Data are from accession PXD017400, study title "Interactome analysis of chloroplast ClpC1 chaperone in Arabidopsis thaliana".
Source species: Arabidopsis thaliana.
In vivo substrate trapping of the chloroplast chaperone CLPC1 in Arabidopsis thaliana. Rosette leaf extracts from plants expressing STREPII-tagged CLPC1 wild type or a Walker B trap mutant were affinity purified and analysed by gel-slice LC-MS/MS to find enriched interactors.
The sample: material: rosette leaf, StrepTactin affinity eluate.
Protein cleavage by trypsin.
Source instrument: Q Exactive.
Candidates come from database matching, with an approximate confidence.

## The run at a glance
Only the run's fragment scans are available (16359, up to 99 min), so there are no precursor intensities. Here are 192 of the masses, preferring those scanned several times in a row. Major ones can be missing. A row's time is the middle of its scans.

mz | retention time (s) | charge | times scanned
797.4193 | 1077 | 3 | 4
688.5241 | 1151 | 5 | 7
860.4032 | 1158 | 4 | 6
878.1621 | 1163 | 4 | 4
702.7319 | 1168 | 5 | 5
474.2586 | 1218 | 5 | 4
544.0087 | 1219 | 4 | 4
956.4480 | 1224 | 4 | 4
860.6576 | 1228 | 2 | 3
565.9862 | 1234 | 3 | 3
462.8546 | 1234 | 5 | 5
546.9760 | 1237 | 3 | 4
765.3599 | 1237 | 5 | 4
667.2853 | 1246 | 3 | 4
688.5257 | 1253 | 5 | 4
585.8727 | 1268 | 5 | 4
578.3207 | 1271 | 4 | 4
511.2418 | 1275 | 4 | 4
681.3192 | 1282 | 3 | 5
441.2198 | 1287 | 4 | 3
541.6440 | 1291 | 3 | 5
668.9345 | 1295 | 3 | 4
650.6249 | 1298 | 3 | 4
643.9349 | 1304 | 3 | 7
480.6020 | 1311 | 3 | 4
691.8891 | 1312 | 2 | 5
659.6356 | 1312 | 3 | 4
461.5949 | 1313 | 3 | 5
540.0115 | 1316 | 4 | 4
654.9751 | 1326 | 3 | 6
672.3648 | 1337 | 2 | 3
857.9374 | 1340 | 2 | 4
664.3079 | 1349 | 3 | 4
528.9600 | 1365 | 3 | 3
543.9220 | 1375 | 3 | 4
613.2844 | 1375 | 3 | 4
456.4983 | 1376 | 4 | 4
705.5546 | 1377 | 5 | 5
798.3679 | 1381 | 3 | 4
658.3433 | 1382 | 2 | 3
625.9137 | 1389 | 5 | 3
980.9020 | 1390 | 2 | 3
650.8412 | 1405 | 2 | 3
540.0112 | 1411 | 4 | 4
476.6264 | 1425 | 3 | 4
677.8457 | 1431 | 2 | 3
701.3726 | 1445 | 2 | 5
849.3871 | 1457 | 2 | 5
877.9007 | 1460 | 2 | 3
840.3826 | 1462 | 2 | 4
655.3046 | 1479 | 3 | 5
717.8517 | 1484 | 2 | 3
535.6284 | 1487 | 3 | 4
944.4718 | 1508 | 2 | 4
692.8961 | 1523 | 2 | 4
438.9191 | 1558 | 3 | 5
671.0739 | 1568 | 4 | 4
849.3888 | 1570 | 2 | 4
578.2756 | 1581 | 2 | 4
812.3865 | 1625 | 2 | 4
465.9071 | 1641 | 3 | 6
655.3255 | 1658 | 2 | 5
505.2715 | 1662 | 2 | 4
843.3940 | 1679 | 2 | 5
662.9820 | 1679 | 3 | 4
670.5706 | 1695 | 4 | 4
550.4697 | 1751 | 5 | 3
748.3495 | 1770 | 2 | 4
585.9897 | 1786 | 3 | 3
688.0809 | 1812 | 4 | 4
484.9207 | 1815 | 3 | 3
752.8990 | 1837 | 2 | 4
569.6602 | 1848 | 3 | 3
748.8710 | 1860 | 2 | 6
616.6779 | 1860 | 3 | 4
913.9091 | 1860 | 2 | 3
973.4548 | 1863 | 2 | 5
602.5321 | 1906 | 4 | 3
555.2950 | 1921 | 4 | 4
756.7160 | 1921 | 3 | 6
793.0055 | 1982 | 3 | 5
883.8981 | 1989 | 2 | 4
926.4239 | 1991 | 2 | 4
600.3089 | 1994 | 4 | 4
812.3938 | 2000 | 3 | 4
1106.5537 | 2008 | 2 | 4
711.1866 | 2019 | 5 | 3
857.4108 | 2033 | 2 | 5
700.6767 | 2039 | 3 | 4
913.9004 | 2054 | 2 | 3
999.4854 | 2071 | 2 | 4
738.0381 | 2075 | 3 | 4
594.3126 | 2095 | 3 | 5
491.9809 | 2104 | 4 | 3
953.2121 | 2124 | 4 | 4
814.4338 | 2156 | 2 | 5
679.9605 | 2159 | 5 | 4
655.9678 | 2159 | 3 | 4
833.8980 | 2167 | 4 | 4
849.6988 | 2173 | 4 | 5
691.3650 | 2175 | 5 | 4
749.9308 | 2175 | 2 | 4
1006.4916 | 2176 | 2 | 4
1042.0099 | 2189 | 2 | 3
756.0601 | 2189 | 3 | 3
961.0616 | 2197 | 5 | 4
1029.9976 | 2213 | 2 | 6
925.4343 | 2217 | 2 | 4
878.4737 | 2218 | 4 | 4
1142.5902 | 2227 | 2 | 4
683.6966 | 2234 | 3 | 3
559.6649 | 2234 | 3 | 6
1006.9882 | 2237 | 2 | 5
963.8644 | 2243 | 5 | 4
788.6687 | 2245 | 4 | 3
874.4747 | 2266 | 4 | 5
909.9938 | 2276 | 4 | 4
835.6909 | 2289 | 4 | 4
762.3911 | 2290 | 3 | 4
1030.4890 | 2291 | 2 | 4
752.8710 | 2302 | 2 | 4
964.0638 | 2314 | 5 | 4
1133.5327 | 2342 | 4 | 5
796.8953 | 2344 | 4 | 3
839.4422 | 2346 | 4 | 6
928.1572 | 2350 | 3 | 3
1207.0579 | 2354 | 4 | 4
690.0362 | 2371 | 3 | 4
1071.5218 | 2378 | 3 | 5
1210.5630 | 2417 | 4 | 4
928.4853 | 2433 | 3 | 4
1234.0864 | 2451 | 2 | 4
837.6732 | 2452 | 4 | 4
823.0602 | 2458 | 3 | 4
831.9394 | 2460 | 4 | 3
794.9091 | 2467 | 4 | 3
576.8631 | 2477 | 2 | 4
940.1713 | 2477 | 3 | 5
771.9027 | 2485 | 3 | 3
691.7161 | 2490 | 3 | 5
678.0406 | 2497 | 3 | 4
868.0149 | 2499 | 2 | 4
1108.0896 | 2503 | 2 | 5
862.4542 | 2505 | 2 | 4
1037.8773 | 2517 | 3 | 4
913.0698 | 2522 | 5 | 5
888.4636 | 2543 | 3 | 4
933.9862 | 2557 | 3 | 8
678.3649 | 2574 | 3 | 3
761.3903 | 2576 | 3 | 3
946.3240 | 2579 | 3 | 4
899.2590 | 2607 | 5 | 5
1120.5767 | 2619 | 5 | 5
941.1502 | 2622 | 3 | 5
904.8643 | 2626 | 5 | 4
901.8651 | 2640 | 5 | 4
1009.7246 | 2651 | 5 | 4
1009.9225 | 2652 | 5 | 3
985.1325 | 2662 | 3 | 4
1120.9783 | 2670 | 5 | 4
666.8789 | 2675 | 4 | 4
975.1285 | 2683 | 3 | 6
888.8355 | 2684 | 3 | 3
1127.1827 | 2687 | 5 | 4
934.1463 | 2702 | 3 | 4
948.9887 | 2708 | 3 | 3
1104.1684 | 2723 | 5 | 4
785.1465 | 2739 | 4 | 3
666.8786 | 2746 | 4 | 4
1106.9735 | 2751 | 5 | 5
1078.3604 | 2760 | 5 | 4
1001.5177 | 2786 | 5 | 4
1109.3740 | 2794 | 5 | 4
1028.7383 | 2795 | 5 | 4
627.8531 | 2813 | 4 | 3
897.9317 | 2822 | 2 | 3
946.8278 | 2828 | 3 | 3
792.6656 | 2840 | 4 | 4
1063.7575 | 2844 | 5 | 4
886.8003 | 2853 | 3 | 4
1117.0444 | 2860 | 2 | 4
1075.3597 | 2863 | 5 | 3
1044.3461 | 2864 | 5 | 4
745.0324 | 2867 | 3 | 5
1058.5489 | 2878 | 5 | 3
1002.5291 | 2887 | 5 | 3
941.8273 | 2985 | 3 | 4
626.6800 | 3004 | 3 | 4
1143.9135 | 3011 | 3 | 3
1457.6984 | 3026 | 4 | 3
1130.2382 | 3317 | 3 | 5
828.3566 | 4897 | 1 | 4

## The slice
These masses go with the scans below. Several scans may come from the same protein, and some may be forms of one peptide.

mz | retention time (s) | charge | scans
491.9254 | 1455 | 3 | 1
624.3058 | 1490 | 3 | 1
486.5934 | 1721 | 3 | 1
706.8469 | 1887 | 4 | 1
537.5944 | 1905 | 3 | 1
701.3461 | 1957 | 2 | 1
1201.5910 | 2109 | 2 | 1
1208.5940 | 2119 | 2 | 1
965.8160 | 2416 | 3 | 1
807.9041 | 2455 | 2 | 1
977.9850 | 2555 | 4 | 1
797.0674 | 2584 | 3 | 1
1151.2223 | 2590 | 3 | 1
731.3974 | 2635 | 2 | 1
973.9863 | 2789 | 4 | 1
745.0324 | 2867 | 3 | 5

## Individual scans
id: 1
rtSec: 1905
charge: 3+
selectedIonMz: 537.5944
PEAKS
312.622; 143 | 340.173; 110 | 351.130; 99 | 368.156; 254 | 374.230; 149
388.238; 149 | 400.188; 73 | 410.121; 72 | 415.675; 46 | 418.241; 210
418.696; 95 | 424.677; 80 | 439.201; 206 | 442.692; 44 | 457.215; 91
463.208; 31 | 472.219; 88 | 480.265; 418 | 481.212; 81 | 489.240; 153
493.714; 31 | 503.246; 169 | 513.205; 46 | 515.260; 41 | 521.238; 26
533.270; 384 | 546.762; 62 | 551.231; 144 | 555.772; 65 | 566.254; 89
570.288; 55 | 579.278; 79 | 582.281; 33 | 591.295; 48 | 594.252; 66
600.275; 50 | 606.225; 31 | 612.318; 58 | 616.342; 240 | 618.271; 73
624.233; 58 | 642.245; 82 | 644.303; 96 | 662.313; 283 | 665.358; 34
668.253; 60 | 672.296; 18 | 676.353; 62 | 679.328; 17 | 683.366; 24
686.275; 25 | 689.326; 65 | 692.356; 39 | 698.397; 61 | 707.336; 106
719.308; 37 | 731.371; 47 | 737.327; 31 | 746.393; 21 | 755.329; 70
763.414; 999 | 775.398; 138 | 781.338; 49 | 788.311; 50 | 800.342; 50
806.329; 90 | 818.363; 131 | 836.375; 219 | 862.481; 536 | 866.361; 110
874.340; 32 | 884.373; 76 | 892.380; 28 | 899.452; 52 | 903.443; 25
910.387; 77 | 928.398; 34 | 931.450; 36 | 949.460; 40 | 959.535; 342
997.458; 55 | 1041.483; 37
ID: EQQALLELEDTAAR, carrying an aluminium ion in place of three protons (+23.958 Da) at an undetermined site
Certainty: 40%
Competing matches: anything else 60%
From: hypothetical protein (At1g75460, A0A178W5M9), if the peptide is right
Annotated peaks:
- 418.241: y4+
- 533.270: y5+
- 662.313: y6+
- 775.398: y7+
- 928.398: y8+
- 1041.483: y9+
- 570.288: b5+
- 836.375: b7+
- 949.460: b8+
- 515.260: y5-H2O+
- 644.303: y6-H2O+
- 910.387: y8-H2O+
- 368.156: b3-H2O+
- 665.358: b6-H2O+
- 818.363: b7-H2O+
- 931.450: b8-H2O+

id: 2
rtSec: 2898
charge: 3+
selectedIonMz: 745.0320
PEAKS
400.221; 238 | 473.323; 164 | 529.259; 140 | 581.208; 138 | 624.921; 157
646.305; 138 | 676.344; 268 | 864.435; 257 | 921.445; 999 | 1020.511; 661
ID: NQFPTPFSFFVGSTFEGAPR
Certainty: 60%
Competing matches: anything else 40%
From: hypothetical protein (At1g75460, A0A178W5M9), if the peptide is right
Annotated peaks:
- 676.344: y6+
- 864.435: y8+
- 921.445: y9+
- 1020.511: y10+

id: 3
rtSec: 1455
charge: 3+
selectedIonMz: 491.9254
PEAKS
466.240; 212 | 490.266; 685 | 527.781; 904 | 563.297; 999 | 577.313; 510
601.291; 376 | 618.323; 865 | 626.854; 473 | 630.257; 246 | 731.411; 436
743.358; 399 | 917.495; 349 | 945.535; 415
ID: IM(ox)MHTLLQSDLR
Certainty: 50%
Competing matches: IMM(ox)HTLLQSDLR 40%
From: hypothetical protein (At1g75460, A0A178W5M9)
Annotated peaks (first sequence):
- 490.266: y4+
- 618.323: y5+
- 731.411: y6+
- 945.535: y8+
- 743.358: b6+
- 601.291: y5-NH3+

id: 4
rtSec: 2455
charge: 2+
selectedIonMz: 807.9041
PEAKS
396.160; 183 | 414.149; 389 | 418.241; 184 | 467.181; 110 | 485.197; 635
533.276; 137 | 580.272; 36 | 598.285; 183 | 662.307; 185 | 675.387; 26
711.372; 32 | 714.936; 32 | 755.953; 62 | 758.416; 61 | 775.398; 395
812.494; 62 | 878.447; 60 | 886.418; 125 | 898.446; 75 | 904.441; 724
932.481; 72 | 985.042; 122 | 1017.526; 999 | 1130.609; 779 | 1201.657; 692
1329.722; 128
ID: (fo)-EQQALLELEDTAAR
Certainty: 80%
Competing matches: anything else 20%
From: hypothetical protein (At1g75460, A0A178W5M9), if the peptide is right
Annotated peaks:
- 418.241: y4+
- 533.276: y5+
- 662.307: y6+
- 775.398: y7+
- 904.441: y8+
- 1017.526: y9+
- 1130.609: y10+
- 1201.657: y11+
- 1329.722: y12+
- 485.197: b4+
- 598.285: b5+
- 711.372: b6+
- 886.418: y8-H2O+
- 467.181: b4-H2O+
- 580.272: b5-H2O+

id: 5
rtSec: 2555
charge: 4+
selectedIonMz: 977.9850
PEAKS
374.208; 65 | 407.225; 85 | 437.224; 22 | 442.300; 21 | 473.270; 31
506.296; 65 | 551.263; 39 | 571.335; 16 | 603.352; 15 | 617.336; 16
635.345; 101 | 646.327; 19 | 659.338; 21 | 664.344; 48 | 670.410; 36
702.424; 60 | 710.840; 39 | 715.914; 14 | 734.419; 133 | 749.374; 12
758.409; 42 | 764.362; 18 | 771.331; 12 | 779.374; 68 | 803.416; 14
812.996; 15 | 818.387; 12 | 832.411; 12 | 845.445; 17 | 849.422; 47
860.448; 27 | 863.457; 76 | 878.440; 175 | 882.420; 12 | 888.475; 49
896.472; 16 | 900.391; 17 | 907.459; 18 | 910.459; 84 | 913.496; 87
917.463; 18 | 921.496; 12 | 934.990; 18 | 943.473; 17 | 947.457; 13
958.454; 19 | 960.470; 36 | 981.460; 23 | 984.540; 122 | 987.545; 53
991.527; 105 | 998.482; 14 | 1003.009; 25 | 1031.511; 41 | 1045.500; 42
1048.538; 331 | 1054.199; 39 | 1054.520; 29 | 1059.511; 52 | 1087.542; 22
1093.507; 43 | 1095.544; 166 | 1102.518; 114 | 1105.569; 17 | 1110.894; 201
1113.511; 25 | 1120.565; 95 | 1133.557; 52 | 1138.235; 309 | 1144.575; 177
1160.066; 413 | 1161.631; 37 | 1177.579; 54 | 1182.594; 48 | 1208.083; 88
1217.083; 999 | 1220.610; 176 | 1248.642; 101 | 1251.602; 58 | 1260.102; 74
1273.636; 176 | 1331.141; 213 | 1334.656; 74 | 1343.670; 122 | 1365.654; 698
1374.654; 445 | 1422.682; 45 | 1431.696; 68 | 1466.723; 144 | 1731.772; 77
ID: TKPYLVGEVTW(diox)LEDRPSGEENLDSLANEVEVLM(ox)K
Certainty: 80%
Competing matches: anything else 20%
From: hypothetical protein (At1g75460, A0A178W5M9), if the peptide is right
Annotated peaks:
- 407.225: y3+
- 506.296: y4+
- 635.345: y5+
- 734.419: y6+
- 863.457: y7+
- 1048.538: y9+
- 1161.631: y10+
- 1248.642: y11+
- 1045.500: y19++
- 749.374: y20+++
- 603.352: b5+
- 702.424: b6+
- 888.475: b8+
- 987.545: b9+
- 832.411: b14++
- 910.459: b15++
- 1095.544: b19++
- 1160.066: b20++
- 1217.083: b21++
- 1273.636: b22++
- 849.422: b22+++
- 1331.141: b23++
- 1374.654: b24++
- 1466.723: b26++
- 617.336: y5-H2O+
- 845.445: y7-H2O+
- 913.496: y8-CH4SO+
- 960.470: y8-NH3+
- 984.540: y9-CH4SO+
- 1031.511: y9-NH3+
- 1144.575: y10-NH3+
- 1208.083: b21-H2O++
- 1365.654: b24-H2O++
- 1422.682: b25-NH3++
- 374.208: internal-PYL
- 659.338: internal-PYLVGE

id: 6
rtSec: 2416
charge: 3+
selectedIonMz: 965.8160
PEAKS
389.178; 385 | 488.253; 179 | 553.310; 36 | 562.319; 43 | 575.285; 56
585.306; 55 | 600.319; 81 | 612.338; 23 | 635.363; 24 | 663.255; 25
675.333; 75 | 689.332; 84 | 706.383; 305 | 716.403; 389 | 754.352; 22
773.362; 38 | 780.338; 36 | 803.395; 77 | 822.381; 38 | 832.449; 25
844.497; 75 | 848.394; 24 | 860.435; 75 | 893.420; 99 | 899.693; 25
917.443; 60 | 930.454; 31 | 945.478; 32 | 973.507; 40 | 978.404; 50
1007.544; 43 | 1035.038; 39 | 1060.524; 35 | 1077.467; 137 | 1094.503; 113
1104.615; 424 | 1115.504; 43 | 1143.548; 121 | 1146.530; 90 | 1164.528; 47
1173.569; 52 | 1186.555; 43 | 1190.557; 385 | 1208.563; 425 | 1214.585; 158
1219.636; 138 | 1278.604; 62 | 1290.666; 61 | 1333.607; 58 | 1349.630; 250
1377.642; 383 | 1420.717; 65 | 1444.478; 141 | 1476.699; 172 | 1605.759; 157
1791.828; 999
ID: VNDLGFDRPEAYVEADPYKPGPGYLL
Certainty: 90%
From: Protein PLASTID TRANSCRIPTIONALLY ACTIVE 7 (PTAC7, Q8VZV9)
Annotated peaks:
- 562.319: y5+
- 716.403: y7+
- 844.497: y8+
- 1007.544: y9+
- 1104.615: y10+
- 1219.636: y11+
- 1290.666: y12+
- 917.443: b8+
- 1143.548: b10+
- 1214.585: b11+
- 1377.642: b12+
- 689.332: b12++
- 1476.699: b13+
- 1605.759: b14+
- 803.395: b14++
- 1791.828: b16+
- 1190.557: y21-NH3++
- 585.306: internal-PGPGYL

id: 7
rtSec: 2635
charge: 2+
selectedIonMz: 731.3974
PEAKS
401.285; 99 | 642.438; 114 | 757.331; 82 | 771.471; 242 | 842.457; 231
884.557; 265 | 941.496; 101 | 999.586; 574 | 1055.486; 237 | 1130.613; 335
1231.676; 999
ID: VMTMDIEQLLLR
Certainty: 99%
From: Protein PLASTID TRANSCRIPTIONALLY ACTIVE 7 (PTAC7, Q8VZV9)
Annotated peaks:
- 401.285: y3+
- 642.438: y5+
- 771.471: y6+
- 884.557: y7+
- 999.586: y8+
- 1130.613: y9+
- 1231.676: y10+

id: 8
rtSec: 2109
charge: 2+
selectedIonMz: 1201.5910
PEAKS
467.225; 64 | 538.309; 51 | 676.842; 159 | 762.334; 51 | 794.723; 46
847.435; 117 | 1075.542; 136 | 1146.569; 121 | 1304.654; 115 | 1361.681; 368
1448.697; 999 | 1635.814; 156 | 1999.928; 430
ID: FGVVYSDSVSGSAAEVGC(cam)VGEVVK
Certainty: 90%
From: hypothetical protein (At1g75460, A0A178W5M9)
Annotated peaks:
- 847.435: y8+
- 1075.542: y10+
- 1146.569: y11+
- 1304.654: y13+
- 1361.681: y14+
- 1448.697: y15+
- 1999.928: y20+

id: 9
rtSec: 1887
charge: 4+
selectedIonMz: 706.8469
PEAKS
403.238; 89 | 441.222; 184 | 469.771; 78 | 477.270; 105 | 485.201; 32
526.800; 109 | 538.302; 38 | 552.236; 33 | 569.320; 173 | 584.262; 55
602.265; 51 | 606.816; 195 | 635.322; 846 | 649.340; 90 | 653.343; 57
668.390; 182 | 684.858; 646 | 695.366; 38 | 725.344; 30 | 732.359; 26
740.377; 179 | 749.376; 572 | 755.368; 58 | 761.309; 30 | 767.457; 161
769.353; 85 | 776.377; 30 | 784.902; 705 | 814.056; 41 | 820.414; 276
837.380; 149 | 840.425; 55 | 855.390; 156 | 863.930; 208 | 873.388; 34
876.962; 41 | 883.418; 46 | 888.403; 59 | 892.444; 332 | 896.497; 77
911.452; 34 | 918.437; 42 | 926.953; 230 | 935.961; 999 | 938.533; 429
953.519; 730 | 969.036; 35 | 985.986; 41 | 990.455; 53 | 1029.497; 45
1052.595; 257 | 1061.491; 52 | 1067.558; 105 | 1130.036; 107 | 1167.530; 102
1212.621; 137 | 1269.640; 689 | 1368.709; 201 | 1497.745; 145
ID: FGVVYSDSVSGSAAEVGC(cam)VGEVVKHER
Certainty: 99%
From: hypothetical protein (At1g75460, A0A178W5M9)
Annotated peaks:
- 441.222: y3+
- 569.320: y4+
- 668.390: y5+
- 767.457: y6+
- 896.497: y7+
- 953.519: y8+
- 477.270: y8++
- 1052.595: y9+
- 526.800: y9++
- 1212.621: y10+
- 606.816: y10++
- 1269.640: y11+
- 635.322: y11++
- 1368.709: y12+
- 684.858: y12++
- 1497.745: y13+
- 749.376: y13++
- 784.902: y14++
- 820.414: y15++
- 863.930: y16++
- 892.444: y17++
- 935.961: y18++
- 1130.036: y22++
- 403.238: b4+
- 855.390: b8+
- 740.377: y13-H2O++
- 776.377: y14-NH3++
- 926.953: y18-H2O++
- 837.380: b8-H2O+
- 1167.530: b12-H2O+

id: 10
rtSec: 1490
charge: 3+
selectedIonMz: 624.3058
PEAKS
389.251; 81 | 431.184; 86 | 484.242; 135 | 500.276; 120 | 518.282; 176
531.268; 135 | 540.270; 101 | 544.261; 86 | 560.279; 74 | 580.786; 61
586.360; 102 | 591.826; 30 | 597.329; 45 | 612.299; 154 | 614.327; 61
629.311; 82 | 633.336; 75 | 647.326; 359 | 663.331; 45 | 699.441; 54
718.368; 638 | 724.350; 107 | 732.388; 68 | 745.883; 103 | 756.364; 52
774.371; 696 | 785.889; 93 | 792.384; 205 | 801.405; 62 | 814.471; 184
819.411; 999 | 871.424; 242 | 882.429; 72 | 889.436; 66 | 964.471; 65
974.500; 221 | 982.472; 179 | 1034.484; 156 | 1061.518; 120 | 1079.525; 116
ID: EYLKEEPYTAEEIEK
Certainty: 99%
From: Galactokinase (GAL1, Q9SEE5)
Annotated peaks:
- 518.282: y4+
- 647.326: y5+
- 718.368: y6+
- 819.411: y7+
- 982.472: y8+
- 1079.525: y9+
- 540.270: y9++
- 871.424: y14++
- 663.331: b5+
- 792.384: b6+
- 889.436: b7+
- 500.276: y4-H2O+
- 629.311: y5-H2O+
- 801.405: y7-H2O+
- 964.471: y8-H2O+
- 1061.518: y9-H2O+
- 531.268: y9-H2O++
- 724.350: y12-H2O++
- 774.371: b6-H2O+
- 1034.484: b8-H2O+
- 484.242: internal-KEEP

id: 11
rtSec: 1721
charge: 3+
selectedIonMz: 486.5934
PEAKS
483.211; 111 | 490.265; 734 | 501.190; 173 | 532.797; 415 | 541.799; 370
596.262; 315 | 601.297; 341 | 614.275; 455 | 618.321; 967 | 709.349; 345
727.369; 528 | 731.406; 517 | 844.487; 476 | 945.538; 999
ID: IMMHTLLQSDLR
Certainty: 99%
From: hypothetical protein (At1g75460, A0A178W5M9)
Annotated peaks:
- 490.265: y4+
- 618.321: y5+
- 731.406: y6+
- 844.487: y7+
- 945.538: y8+
- 541.799: y9++
- 614.275: b5+
- 727.369: b6+
- 601.297: y5-NH3+
- 532.797: y9-H2O++
- 596.262: b5-H2O+
- 709.349: b6-H2O+

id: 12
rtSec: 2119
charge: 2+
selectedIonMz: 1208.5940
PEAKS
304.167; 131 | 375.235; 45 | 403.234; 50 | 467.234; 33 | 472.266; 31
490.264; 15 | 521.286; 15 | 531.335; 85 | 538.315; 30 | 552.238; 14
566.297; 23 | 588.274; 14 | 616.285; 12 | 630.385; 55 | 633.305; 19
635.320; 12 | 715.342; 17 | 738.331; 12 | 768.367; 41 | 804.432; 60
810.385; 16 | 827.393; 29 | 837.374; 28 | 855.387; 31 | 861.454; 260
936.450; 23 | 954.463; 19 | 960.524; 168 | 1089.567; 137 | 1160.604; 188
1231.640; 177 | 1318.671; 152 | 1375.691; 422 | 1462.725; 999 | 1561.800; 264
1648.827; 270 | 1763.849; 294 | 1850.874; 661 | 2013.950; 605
Compared with scan 8, the neutral mass is about 14.01 Da heavier. Shifted by that mass: scan 8's y8+ to 861.454, y10+ to 1089.567, y13+ to 1318.671, y14+ to 1375.691, y15+ to 1462.725.
ID: FGVVYSDSVSGSAAEVGC(pam)VGEVVK
Certainty: 90%
From: hypothetical protein (At1g75460, A0A178W5M9)
Annotated peaks:
- 630.385: y6+
- 804.432: y7+
- 861.454: y8+
- 960.524: y9+
- 1089.567: y10+
- 1160.604: y11+
- 1231.640: y12+
- 1318.671: y13+
- 1375.691: y14+
- 1462.725: y15+
- 1561.800: y16+
- 1648.827: y17+
- 1763.849: y18+
- 1850.874: y19+
- 2013.950: y20+
- 304.167: b3+
- 403.234: b4+
- 566.297: b5+
- 768.367: b7+
- 855.387: b8+
- 954.463: b9+
- 635.320: b6-H2O+
- 837.374: b8-H2O+
- 936.450: b9-H2O+
- 827.393: a8+

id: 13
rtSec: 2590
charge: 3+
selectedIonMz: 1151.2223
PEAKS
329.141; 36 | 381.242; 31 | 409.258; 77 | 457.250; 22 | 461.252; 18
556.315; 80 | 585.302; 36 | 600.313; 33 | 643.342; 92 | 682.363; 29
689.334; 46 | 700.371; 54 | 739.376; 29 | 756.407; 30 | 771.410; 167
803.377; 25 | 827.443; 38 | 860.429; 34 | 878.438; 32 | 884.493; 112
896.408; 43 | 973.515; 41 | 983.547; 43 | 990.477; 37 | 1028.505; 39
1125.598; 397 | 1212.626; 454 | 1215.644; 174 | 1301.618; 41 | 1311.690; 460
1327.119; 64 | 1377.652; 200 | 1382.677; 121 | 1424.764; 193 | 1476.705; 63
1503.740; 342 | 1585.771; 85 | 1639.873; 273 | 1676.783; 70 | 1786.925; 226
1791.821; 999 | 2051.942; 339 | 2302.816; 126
Relative to scan 6, the neutral mass is about 556.22 Da heavier. Recurring here: that scan's b12+, b12++, b13+, b14++ and b16+.
ID: VNDLGFDRPEAYVEADPYKPGPGYLLEYYT
Certainty: 90%
From: Protein PLASTID TRANSCRIPTIONALLY ACTIVE 7 (PTAC7, Q8VZV9)
Annotated peaks:
- 329.141: b3+
- 1377.652: b12+
- 689.334: b12++
- 1476.705: b13+
- 803.377: b14++
- 1676.783: b15+
- 1791.821: b16+
- 896.408: b16++
- 2051.942: b18+
- 1382.677: b25++
- 1503.740: b27++
- 585.302: internal-PGPGYL

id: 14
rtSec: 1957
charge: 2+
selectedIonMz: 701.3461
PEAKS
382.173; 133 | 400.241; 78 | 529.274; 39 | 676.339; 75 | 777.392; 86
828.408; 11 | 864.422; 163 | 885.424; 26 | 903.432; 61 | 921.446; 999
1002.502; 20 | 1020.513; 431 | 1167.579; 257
ID: SFFVGSTFEGAPR
Certainty: 99%
From: hypothetical protein (At1g75460, A0A178W5M9)
Annotated peaks:
- 529.274: y5+
- 676.339: y6+
- 777.392: y7+
- 864.422: y8+
- 921.446: y9+
- 1020.513: y10+
- 1167.579: y11+
- 382.173: b3+
- 903.432: y9-H2O+
- 1002.502: y10-H2O+

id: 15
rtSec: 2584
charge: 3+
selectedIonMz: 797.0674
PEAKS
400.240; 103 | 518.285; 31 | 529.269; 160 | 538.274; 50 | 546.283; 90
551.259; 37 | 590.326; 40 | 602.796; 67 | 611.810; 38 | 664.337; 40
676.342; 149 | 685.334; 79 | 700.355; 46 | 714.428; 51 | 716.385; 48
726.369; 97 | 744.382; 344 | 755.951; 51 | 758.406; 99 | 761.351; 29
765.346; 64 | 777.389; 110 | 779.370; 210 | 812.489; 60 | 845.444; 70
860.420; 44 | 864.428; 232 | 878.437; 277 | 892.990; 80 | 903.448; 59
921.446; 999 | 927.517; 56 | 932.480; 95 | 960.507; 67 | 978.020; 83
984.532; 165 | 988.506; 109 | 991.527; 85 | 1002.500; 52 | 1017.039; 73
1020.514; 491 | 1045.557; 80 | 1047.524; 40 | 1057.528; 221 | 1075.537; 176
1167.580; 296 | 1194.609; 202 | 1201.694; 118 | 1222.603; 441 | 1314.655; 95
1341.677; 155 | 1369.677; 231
Relative to scan 14, the neutral mass is about 987.50 Da heavier. Shared peaks include scan 14's y5+, y6+, y7+, y8+, y9+, y10+ and y11+. Shifted by that mass: scan 14's b3+ to 1369.677 (b11+ here).
ID: RNQFPTPFSFFVGSTFEGAPR
Certainty: 99%
From: hypothetical protein (At1g75460, A0A178W5M9)
Annotated peaks:
- 529.269: y5+
- 676.342: y6+
- 777.389: y7+
- 864.428: y8+
- 921.446: y9+
- 1020.514: y10+
- 1167.580: y11+
- 1314.655: y12+
- 546.283: b4+
- 744.382: b6+
- 988.506: b8+
- 1075.537: b9+
- 538.274: b9++
- 1222.603: b10+
- 611.810: b10++
- 1369.677: b11+
- 685.334: b11++
- 903.448: y9-H2O+
- 1002.500: y10-H2O+
- 726.369: b6-H2O+
- 1057.528: b9-H2O+
- 602.796: b10-H2O++
- 518.285: a4+
- 716.385: a6+
- 960.507: a8+
- 1194.609: a10+
- 1341.677: a11+

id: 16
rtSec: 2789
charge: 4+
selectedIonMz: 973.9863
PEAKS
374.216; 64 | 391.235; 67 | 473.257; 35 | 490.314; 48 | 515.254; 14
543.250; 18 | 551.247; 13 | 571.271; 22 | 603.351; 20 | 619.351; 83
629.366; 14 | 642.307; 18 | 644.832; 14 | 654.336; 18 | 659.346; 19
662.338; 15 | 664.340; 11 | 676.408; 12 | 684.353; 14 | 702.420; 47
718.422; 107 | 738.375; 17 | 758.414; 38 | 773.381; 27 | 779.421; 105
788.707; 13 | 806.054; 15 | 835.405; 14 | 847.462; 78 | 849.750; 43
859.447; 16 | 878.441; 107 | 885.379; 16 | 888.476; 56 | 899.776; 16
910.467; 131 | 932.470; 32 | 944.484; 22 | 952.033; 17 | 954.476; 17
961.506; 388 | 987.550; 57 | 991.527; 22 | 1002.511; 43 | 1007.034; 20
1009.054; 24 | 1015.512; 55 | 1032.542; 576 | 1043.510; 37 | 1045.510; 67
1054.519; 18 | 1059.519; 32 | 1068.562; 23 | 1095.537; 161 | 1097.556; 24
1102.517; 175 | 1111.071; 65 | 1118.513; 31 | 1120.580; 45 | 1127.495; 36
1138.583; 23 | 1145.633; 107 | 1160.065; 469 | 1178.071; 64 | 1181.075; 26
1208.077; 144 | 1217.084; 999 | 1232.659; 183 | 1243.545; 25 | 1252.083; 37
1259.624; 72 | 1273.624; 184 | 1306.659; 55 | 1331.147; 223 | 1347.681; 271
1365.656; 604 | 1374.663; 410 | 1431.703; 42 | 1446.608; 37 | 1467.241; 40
ID: TKPYLVGEVTW(diox)LEDRPSGEENLDSLANEVEVLMK
Certainty: 75%
Competing matches: anything else 25%
From: hypothetical protein (At1g75460, A0A178W5M9), if the peptide is right
Annotated peaks:
- 391.235: y3+
- 490.314: y4+
- 619.351: y5+
- 718.422: y6+
- 847.462: y7+
- 961.506: y8+
- 1032.542: y9+
- 1145.633: y10+
- 1232.659: y11+
- 1347.681: y12+
- 1045.510: y27+++
- 603.351: b5+
- 702.420: b6+
- 888.476: b8+
- 987.550: b9+
- 1306.659: b11+
- 910.467: b15++
- 1002.511: b17++
- 1095.537: b19++
- 1160.065: b20++
- 1217.084: b21++
- 1273.624: b22++
- 1331.147: b23++
- 1374.663: b24++
- 954.476: b25+++
- 374.216: y3-NH3+
- 944.484: y8-NH3+
- 1015.512: y9-NH3+
- 644.832: b11-H2O++
- 1208.077: b21-H2O++
- 1365.656: b24-H2O++
- 659.346: internal-PYLVGE

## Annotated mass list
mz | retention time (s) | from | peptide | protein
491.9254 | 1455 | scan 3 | IM(ox)MHTLLQSDLR (site uncertain) | hypothetical protein (A0A178W5M9)
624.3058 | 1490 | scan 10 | EYLKEEPYTAEEIEK | GAL1
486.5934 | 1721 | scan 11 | IMMHTLLQSDLR | hypothetical protein (A0A178W5M9)
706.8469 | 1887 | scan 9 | FGVVYSDSVSGSAAEVGC(cam)VGEVVKHER | hypothetical protein (A0A178W5M9)
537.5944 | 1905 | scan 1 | EQQALLELEDTAAR + an aluminium ion in place of three protons (+23.958 Da) (site open) (only a guess) | hypothetical protein (A0A178W5M9), if the peptide is right
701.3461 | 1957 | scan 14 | SFFVGSTFEGAPR | hypothetical protein (A0A178W5M9)
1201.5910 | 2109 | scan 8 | FGVVYSDSVSGSAAEVGC(cam)VGEVVK | hypothetical protein (A0A178W5M9)
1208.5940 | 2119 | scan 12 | FGVVYSDSVSGSAAEVGC(pam)VGEVVK | hypothetical protein (A0A178W5M9)
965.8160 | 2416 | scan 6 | VNDLGFDRPEAYVEADPYKPGPGYLL | PTAC7
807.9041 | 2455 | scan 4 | (fo)-EQQALLELEDTAAR (uncertain) | hypothetical protein (A0A178W5M9), if the peptide is right
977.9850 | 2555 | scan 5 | TKPYLVGEVTW(diox)LEDRPSGEENLDSLANEVEVLM(ox)K (uncertain) | hypothetical protein (A0A178W5M9), if the peptide is right
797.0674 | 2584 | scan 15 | RNQFPTPFSFFVGSTFEGAPR | hypothetical protein (A0A178W5M9)
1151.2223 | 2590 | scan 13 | VNDLGFDRPEAYVEADPYKPGPGYLLEYYT | PTAC7
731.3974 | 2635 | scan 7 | VMTMDIEQLLLR | PTAC7
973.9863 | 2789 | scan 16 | TKPYLVGEVTW(diox)LEDRPSGEENLDSLANEVEVLMK (uncertain) | hypothetical protein (A0A178W5M9), if the peptide is right
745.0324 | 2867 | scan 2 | NQFPTPFSFFVGSTFEGAPR (uncertain) | hypothetical protein (A0A178W5M9), if the peptide is right

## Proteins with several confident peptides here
- Scans 3, 8, 9, 11, 12, 14 and 15: 5 peptides of hypothetical protein (At1g75460, A0A178W5M9). These scans cover residues 98-136 and 215-235 of its 278 residues. Scans 1, 2, 4, 5 and 16 may belong here too.
- Scans 6, 7 and 13: 3 peptides of Protein PLASTID TRANSCRIPTIONALLY ACTIVE 7 (PTAC7, Q8VZV9). These scans cover residues 80-91 and 132-161 of its 161 residues.